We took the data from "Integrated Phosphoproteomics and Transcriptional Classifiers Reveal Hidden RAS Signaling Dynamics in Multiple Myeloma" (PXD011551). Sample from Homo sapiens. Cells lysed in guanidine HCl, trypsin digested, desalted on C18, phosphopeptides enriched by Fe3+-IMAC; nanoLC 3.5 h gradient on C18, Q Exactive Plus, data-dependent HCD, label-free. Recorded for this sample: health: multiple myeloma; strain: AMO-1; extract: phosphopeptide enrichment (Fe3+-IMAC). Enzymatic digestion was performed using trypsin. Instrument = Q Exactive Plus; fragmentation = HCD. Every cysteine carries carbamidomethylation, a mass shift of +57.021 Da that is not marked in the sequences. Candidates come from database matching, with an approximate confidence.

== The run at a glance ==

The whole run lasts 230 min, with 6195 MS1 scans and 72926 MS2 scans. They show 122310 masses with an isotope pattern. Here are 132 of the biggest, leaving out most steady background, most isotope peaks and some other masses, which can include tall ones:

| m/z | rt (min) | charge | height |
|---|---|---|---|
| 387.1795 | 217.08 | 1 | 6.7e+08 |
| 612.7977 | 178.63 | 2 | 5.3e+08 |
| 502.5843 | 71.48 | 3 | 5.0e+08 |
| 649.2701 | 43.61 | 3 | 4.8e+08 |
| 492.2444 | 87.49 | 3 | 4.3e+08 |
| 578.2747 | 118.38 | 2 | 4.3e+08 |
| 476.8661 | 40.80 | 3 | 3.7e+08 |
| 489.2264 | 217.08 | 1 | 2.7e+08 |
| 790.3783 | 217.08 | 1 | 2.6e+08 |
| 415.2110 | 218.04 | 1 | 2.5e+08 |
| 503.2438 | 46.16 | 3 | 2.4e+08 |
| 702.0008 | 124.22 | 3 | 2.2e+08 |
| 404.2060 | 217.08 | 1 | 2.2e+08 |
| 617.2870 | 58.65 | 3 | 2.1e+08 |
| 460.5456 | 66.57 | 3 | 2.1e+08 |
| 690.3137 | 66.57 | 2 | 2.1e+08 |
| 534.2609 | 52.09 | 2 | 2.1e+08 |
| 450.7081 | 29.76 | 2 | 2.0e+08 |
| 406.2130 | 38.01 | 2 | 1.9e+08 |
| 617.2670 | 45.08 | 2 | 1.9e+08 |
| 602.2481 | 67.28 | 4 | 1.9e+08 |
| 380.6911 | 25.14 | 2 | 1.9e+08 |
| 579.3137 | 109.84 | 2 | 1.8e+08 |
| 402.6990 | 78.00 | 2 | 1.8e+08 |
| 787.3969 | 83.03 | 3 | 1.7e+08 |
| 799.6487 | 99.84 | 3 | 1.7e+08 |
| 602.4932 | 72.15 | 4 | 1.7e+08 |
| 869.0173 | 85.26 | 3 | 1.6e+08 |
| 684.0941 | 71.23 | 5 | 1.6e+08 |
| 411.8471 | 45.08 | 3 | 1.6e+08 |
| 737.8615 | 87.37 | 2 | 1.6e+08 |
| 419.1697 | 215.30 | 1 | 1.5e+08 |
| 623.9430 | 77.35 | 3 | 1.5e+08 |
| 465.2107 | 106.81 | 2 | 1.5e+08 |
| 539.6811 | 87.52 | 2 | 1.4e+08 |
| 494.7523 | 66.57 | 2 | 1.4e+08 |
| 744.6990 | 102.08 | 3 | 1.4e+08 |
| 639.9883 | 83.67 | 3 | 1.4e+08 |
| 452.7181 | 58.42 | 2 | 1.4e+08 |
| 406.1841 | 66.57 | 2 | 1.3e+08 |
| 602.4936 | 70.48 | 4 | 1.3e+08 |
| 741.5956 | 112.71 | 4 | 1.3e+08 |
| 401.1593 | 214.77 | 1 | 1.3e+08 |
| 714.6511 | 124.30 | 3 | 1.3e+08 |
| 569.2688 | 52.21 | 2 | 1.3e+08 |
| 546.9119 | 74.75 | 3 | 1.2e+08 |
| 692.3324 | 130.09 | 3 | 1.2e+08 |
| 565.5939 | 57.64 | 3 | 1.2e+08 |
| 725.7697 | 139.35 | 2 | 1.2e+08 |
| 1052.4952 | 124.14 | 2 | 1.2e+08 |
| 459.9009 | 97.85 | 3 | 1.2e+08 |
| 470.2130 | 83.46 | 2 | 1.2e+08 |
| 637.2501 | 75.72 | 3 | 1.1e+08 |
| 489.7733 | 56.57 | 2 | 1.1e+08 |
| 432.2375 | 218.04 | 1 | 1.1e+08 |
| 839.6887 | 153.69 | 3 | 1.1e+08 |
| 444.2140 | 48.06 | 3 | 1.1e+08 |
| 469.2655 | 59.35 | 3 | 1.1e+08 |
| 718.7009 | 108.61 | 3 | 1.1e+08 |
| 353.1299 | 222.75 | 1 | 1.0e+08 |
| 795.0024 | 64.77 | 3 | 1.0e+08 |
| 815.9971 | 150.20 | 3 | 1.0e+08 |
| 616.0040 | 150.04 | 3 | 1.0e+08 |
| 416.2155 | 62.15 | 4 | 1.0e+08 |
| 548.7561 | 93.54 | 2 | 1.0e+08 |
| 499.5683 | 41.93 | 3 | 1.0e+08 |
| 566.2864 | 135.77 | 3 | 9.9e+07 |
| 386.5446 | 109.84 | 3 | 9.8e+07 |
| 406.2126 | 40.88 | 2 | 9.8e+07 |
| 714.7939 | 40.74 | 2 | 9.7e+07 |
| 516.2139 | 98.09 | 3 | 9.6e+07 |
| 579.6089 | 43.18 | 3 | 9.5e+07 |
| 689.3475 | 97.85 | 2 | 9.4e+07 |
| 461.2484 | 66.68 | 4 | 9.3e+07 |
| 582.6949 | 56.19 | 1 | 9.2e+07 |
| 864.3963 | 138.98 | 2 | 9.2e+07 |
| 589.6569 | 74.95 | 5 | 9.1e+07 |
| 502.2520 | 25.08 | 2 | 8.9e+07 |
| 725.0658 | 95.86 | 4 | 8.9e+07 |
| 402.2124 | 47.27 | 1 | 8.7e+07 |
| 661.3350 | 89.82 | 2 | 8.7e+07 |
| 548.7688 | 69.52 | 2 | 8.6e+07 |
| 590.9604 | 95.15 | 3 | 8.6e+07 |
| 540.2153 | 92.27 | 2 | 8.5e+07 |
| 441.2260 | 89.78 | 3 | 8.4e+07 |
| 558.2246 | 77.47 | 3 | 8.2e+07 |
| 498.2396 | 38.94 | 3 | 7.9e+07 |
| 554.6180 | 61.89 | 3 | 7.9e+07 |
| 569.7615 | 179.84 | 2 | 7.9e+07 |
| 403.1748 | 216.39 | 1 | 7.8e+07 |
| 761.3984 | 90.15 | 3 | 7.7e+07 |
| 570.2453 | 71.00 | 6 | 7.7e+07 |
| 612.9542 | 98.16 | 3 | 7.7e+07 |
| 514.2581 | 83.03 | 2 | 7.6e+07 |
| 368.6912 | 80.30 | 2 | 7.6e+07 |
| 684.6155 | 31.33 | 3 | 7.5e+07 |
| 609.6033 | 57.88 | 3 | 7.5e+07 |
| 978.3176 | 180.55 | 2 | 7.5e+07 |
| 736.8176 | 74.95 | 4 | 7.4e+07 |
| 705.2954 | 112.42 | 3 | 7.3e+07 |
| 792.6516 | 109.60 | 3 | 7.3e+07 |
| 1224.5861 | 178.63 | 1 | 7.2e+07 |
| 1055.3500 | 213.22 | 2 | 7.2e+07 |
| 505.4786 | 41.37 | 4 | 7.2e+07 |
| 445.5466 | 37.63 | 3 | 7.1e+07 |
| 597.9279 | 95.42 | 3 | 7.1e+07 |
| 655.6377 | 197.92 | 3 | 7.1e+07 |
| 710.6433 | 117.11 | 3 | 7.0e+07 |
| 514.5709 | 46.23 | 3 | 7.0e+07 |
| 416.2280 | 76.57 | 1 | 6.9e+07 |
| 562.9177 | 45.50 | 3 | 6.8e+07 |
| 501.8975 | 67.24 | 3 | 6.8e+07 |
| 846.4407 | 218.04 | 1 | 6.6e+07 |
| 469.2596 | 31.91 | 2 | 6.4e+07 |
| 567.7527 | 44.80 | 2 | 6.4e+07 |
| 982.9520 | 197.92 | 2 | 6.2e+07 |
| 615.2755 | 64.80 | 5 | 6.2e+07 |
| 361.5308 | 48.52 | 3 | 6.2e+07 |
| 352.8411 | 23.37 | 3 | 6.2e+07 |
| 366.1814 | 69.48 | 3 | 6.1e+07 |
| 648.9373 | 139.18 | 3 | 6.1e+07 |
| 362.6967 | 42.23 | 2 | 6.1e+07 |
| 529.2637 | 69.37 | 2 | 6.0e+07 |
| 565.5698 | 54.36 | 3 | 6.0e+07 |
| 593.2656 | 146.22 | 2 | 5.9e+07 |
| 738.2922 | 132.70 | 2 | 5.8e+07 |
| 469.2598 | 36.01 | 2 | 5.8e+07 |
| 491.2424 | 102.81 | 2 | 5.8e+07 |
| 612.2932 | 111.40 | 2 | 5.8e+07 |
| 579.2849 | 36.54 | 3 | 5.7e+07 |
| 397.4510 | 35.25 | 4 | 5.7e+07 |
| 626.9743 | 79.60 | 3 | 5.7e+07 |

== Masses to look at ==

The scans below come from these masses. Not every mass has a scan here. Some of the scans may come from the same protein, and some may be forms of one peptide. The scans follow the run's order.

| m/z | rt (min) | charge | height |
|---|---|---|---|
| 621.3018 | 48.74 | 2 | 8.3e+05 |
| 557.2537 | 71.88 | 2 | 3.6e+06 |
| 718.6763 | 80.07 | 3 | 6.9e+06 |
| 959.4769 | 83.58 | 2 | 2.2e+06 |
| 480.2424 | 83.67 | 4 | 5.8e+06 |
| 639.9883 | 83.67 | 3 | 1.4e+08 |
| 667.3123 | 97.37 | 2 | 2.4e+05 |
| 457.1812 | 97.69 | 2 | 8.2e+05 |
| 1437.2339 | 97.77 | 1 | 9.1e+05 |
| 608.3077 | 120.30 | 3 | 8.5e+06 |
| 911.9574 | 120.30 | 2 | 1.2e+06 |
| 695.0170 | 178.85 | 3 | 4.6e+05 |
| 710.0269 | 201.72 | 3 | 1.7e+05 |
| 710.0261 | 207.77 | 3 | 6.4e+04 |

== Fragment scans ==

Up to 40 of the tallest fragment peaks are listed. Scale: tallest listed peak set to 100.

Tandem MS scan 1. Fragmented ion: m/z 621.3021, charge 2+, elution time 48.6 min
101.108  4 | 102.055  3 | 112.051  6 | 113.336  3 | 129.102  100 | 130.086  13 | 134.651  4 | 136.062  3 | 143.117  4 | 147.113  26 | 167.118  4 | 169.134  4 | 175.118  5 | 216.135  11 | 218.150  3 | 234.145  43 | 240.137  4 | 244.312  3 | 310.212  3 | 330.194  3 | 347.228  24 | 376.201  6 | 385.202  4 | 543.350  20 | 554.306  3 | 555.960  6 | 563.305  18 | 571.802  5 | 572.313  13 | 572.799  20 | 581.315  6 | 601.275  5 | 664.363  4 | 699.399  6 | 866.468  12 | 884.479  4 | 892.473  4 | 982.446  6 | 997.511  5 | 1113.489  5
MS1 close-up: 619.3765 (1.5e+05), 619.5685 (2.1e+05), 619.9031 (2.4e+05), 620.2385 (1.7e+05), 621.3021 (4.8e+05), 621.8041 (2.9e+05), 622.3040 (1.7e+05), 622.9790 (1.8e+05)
Potential peptides:
* KMANSS[Phospho]PVLSK, probability 80%
* KMANS[Phospho]SPVLSK, probability 15%
The peaks do not settle the modification site.
From: Pre-mRNA-splicing factor CWC25 homolog (CWC25, Q9NXE8)
Ion assignments (best match): y1-H2O 129.102, y2 234.145, y1 147.113, y3 347.228, y5 543.350, prec-H3PO4++ 572.313, y1-NH3 130.086, y2-H2O 216.135, y7-H3PO4 699.399, y9 982.446, y10 1113.489, b10-H3PO4 997.511, b6-H3PO4 601.275, y9-H3PO4 884.479, a1 101.108, internal PVL 310.212

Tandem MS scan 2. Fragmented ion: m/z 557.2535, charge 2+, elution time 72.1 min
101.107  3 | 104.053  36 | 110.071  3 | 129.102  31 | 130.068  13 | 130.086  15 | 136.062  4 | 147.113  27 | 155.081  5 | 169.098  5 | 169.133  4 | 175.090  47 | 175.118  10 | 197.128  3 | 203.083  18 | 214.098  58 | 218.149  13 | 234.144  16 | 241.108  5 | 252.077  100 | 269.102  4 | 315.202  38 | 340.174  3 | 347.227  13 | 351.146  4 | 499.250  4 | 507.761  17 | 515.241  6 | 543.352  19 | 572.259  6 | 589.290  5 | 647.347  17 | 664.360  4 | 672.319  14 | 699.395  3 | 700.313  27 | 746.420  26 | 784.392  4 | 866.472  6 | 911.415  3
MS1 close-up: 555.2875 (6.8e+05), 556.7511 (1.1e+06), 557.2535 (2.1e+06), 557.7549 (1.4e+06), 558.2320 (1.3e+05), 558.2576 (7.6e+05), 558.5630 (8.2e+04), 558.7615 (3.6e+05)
Potential peptides:
* MANSS[Phospho]PVLSK, probability 55%
* MANS[Phospho]SPVLSK, probability 45%
The peaks do not settle the modification site.
From: Pre-mRNA-splicing factor CWC25 homolog (CWC25, Q9NXE8)
Ion assignments (best match): a2 175.090, M immonium 104.053, y1-H2O 129.102, y1 147.113, y5 543.352, b2 203.083, y2 234.144, y1-NH3 130.086, y3 347.227, y8 911.415, K immonium 101.107, y7-H3PO4 699.395

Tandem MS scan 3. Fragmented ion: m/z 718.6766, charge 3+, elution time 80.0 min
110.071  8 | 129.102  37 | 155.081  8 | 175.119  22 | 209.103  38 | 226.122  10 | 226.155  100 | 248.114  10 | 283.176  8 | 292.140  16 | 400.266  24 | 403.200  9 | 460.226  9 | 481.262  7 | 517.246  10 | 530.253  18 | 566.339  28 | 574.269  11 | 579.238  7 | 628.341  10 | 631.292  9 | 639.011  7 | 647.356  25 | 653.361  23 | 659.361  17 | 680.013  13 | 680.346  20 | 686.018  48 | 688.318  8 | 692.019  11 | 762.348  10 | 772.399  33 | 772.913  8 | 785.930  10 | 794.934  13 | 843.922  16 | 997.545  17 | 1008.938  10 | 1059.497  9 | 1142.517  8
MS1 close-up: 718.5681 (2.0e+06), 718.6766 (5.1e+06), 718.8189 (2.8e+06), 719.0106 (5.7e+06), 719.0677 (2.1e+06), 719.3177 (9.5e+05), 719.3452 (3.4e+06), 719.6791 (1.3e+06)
Potential peptides:
* SGPKPFSAPKPQTS[Phospho]PS[Phospho]PKR, probability 50%
* SGPKPFSAPKPQT[Phospho]SPS[Phospho]PKR, probability 35%
The peaks do not settle the modification site.
From: Adenylyl cyclase-associated protein 1 (CAP1, Q01518)
Ion assignments (best match): prec-H3PO4+++ 686.018, b8 772.399, y5-H3PO4 566.339, y3 400.266, y1 175.119, y9-H3PO4++ 530.253, b10 997.545, y15-H3PO4++ 843.922, internal PKPFSA 628.341, internal PFSA 403.200, y9-H3PO4 1059.497, internal GPK 283.176, y9++ 579.238

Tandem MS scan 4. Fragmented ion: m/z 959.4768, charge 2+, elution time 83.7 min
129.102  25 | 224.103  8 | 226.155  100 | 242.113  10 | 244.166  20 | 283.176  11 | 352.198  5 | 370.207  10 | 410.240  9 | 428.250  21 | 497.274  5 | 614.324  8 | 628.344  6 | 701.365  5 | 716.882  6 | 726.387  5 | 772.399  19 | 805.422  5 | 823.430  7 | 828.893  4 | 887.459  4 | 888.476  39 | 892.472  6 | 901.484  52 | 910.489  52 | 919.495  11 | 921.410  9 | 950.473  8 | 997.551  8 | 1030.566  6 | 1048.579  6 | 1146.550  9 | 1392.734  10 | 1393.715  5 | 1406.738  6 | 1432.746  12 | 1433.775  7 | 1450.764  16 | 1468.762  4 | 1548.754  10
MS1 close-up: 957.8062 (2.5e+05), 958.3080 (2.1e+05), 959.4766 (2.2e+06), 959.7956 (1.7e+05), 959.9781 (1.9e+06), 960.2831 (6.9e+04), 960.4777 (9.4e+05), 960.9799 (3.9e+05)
Potential peptides:
* SGPKPFSAPKPQTS[Phospho]PSPK, probability 95%
From: Adenylyl cyclase-associated protein 1 (CAP1, Q01518)
Ion assignments: y2-H2O 226.155, prec-H3PO4++ 910.489, y1-H2O 129.102, y4 428.250, y2 244.166, b8 772.399, y14-H3PO4 1450.764, internal GPK 283.176, b14-H3PO4 1392.734, b3 242.113, y14 1548.754, b4 370.207, y10 1146.550, y4-H2O 410.240, y8 921.410, b10 997.551, b6 614.324, prec-H2O++ 950.473, b3-H2O 224.103, y8-H3PO4 823.430, internal PKPFSA 628.344, y10-H3PO4 1048.579, b4-H2O 352.198, y7-H3PO4 726.387, b7 701.365, y5-H3PO4 497.274, b16-H2O++ 828.893, y16++ 887.459

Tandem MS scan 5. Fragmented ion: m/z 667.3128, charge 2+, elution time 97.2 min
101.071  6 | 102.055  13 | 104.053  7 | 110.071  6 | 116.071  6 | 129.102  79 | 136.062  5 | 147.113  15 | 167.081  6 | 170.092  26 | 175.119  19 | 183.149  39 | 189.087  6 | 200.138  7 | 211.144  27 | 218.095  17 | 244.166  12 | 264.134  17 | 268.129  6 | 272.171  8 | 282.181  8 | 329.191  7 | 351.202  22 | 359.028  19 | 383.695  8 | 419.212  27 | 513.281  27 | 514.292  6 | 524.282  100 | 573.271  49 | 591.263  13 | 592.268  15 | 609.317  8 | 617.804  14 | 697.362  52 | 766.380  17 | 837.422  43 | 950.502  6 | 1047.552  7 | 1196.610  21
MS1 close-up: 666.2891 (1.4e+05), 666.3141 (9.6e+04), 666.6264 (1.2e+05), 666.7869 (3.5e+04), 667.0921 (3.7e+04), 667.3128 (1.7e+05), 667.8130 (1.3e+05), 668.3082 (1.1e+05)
Potential peptides:
* STPLAS[Phospho]PSPSPGR, probability 99%
From: Protein ELYS (AHCTF1, Q8WYP5)
Ion assignments: y11-H3PO4++ 524.282, y7 697.362, y11++ 573.271, y9-H3PO4 837.422, internal PL-CO 183.149, y5 513.281, y9-H3PO4++ 419.212, internal PL 211.144, y1 175.119, y8-H3PO4 766.380, y8-H3PO4++ 383.695, internal PLA 282.181, y3 329.191, y11-H3PO4 1047.552, b3-H2O 268.129, y10-H3PO4 950.502, b2 189.087

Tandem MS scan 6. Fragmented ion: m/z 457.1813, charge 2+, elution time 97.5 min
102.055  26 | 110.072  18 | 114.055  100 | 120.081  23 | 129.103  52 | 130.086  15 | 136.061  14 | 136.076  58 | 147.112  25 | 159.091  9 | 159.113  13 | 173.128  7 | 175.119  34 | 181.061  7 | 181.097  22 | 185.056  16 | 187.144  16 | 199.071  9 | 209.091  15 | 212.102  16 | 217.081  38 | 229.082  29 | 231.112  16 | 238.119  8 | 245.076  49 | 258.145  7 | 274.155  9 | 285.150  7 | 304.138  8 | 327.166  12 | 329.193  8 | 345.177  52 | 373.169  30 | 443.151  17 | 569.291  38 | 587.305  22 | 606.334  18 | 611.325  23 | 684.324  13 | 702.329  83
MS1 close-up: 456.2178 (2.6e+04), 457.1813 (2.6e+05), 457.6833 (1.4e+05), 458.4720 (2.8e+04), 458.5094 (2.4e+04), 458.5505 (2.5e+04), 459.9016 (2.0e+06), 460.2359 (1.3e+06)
Potential peptides:
* [Acetyl]-ADELS[Phospho]EK, probability 98%
From: Caveolin-1 (CAV1, Q03135)
Ion assignments: b1 114.055, y6-H3PO4 702.329, y3-H3PO4 345.177, y1-H2O 129.103, b2 229.082, E immonium 102.055, y1 147.112, y5-H3PO4 587.305, y3 443.151, y1-NH3 130.086, y2-H2O 258.145

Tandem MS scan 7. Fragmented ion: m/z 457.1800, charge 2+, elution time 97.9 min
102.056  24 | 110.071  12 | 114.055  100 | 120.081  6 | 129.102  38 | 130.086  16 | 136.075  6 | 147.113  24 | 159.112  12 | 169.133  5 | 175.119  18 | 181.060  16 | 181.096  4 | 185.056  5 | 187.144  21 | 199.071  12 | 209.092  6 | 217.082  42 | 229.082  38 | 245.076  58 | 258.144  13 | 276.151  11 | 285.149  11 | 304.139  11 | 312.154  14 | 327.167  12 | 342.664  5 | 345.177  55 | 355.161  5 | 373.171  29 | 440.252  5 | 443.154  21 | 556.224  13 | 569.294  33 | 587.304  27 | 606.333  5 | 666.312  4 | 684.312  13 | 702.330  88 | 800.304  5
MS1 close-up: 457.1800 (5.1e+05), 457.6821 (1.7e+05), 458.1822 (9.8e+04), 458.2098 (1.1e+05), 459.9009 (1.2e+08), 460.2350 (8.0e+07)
The same precursor as scan 6 and at about the same time. Recurring here: scan 6's b1, b2, y1 and y3.
Potential peptides:
* [Acetyl]-ADELS[Phospho]EK, probability 99%
From: Caveolin-1 (CAV1, Q03135)
Ion assignments: b1 114.055, y6-H3PO4 702.330, internal DE 245.076, y3-H3PO4 345.177, internal DE-CO 217.082, y1-H2O 129.102, b2 229.082, y5-H3PO4 587.304, E immonium 102.056, y1 147.113, y3 443.154, y1-NH3 130.086, y2-H2O 258.144, y6 800.304

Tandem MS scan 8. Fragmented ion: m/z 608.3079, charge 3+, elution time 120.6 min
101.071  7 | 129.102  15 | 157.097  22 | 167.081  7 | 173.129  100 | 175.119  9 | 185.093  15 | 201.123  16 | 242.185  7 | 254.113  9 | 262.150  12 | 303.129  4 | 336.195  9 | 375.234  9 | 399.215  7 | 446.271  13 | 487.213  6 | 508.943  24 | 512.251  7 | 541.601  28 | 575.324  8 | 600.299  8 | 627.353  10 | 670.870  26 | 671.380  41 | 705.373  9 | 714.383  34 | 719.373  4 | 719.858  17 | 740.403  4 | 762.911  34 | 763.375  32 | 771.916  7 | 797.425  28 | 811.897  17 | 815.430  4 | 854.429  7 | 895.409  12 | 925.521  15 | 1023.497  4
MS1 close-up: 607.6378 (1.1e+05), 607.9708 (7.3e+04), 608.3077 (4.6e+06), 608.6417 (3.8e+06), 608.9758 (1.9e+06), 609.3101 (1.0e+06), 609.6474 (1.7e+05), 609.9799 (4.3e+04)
Potential peptides:
* SLPSSSQLKGS[Phospho]PQAISR, probability 99%
From: Protein ELYS (AHCTF1, Q8WYP5)
Ion assignments: a2 173.129, y6 671.380, y15-H3PO4++ 762.911, y14-H3PO4++ 714.383, y14++ 763.375, y15+++ 541.601, y8-H3PO4 797.425, y13-H3PO4++ 670.870, internal PS-CO 157.097, y15++ 811.897, y13++ 719.858, b2 201.123, y9-H3PO4 925.521, internal PS 185.093, y4 446.271, y8 895.409, y2 262.150, y12-H3PO4++ 627.353, y1 175.119, y6++ 336.195, y3 375.234, internal PSSSQL 600.299, Q immonium 101.071, internal PS-H2O 167.081, internal LK 242.185, y9++ 512.251, y8-H3PO4++ 399.215, internal PSSSQ 487.213, internal SSQ 303.129, y9 1023.497, y7-H3PO4 740.403

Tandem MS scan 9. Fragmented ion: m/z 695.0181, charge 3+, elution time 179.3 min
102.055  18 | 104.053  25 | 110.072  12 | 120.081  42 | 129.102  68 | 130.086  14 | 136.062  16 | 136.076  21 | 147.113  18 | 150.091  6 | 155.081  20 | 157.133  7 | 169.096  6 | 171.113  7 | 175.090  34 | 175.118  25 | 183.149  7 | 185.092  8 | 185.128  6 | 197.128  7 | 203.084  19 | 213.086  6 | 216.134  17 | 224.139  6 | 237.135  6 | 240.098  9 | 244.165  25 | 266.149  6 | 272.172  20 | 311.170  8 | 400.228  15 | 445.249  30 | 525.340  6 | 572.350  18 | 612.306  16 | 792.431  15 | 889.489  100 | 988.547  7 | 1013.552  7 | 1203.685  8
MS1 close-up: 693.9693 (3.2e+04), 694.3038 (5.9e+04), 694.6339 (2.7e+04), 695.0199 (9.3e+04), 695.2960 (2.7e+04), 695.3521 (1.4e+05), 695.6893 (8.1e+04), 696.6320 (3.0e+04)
Potential peptides:
* MANSS[Phospho]PVLSKVPGYGLQVR, probability 70%
* MANS[Phospho]SPVLSKVPGYGLQVR, probability 15%
The peaks do not settle the modification site.
From: Pre-mRNA-splicing factor CWC25 homolog (CWC25, Q9NXE8)
Ion assignments (best match): y8 889.489, a2 175.090, y8++ 445.249, M immonium 104.053, y1 175.118, Y immonium 136.076, internal PG 155.081, b2 203.084, y5 572.350, internal SK 216.134, y7 792.431, y11 1203.685, y9 988.547, internal PV 197.128, internal GL 171.113, internal PVLSK 525.340

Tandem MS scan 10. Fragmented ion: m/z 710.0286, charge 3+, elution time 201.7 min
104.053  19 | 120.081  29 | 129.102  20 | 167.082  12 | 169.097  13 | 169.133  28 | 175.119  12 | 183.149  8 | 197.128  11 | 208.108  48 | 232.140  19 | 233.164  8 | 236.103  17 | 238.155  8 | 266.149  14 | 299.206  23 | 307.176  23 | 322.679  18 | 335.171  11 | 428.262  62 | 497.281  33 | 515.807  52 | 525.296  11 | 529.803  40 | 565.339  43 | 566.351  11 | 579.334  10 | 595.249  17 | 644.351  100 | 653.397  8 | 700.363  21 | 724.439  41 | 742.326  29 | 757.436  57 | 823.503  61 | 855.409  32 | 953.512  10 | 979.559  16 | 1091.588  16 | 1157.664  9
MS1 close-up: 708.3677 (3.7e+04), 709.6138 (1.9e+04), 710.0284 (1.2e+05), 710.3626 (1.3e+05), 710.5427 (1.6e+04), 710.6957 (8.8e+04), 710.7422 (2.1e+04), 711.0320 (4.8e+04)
Potential peptides:
* KGLPLGSAVSS[Phospho]PVLFS[Phospho]PVGR, probability 75%
* KGLPLGSAVS[Phospho]SPVLFS[Phospho]PVGR, probability 25%
The peaks do not settle the modification site.
From: Nuclear pore complex protein Nup133 (NUP133, Q8WUM0)
Ion assignments (best match): y6-H3PO4 644.351, y4 428.262, b9 823.503, y7-H3PO4 757.436, b8 724.439, y5-H3PO4 497.281, y7 855.409, y6 742.326, F immonium 120.081, internal PV-CO 169.133, b3 299.206, y2 232.140, y6-H3PO4++ 322.679, b11-H3PO4 979.559, b2-NH3 169.097, y1 175.119, internal PV 197.128, b7 653.397

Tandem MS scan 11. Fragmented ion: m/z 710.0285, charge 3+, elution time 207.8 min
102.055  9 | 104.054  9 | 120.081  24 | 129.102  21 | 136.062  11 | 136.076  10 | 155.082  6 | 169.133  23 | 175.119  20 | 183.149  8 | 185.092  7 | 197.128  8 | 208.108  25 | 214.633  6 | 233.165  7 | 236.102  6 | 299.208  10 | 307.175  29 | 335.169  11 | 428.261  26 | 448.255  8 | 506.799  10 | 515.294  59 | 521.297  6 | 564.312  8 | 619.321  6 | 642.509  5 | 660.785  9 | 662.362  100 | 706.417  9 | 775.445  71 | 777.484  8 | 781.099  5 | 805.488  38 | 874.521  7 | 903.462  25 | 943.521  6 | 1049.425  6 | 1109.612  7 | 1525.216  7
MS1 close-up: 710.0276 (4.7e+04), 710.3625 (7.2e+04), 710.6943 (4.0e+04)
Potential peptides:
* KGLPLGS[Phospho]AVSS[Phospho]PVLFSPVGR, probability 85%
* KGLPLGS[Phospho]AVS[Phospho]SPVLFSPVGR, probability 5%
The peaks do not settle the modification site.
From: Nuclear pore complex protein Nup133 (NUP133, Q8WUM0)
Ion assignments (best match): y6 662.362, y7 775.445, y5 515.294, b9-H3PO4 805.488, y4 428.261, b9 903.462, F immonium 120.081, internal PV-CO 169.133, y1 175.119, b3 299.208, b8-H3PO4 706.417, internal PV 197.128, y11-H3PO4++ 564.312, y8 874.521, internal SP 185.092, y4++ 214.633

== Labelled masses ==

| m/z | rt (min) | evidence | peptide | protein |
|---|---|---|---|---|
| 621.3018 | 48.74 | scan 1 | KMANSS[Phospho]PVLSK (site uncertain) | CWC25 |
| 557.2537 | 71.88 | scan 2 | MANSS[Phospho]PVLSK (site uncertain) | CWC25 |
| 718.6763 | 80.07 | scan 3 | SGPKPFSAPKPQTS[Phospho]PS[Phospho]PKR (site uncertain) | CAP1 |
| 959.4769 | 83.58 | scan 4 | SGPKPFSAPKPQTS[Phospho]PSPK | CAP1 |
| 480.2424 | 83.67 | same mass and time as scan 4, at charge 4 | SGPKPFSAPKPQTS[Phospho]PSPK | CAP1 |
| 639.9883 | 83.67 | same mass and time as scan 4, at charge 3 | SGPKPFSAPKPQTS[Phospho]PSPK | CAP1 |
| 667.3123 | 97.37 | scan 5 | STPLAS[Phospho]PSPSPGR | AHCTF1 |
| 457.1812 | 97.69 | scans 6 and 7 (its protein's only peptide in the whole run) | [Acetyl]-ADELS[Phospho]EK | CAV1 (rests on one peptide) |
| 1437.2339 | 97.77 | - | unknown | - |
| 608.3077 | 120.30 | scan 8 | SLPSSSQLKGS[Phospho]PQAISR | AHCTF1 |
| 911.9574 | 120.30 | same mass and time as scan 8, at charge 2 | SLPSSSQLKGS[Phospho]PQAISR | AHCTF1 |
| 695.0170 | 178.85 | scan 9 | MANSS[Phospho]PVLSKVPGYGLQVR (site uncertain) | CWC25 |
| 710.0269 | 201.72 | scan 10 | KGLPLGSAVSS[Phospho]PVLFS[Phospho]PVGR (site uncertain) | NUP133 |
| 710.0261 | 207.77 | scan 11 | KGLPLGS[Phospho]AVSS[Phospho]PVLFSPVGR (site uncertain) | NUP133 |

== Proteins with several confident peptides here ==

- Scans 1, 2 and 9: 3 peptides of Pre-mRNA-splicing factor CWC25 homolog (CWC25, Q9NXE8). These scans cover residues 213-232 of its 425 residues.
- Scans 3 and 4: 2 peptides of Adenylyl cyclase-associated protein 1 (CAP1, Q01518). These scans cover residues 295-313 of its 475 residues.
- Scans 5 and 8: 2 peptides of Protein ELYS (AHCTF1, Q8WYP5). These scans cover residues 1150-1166 and 1209-1221 of its 2266 residues.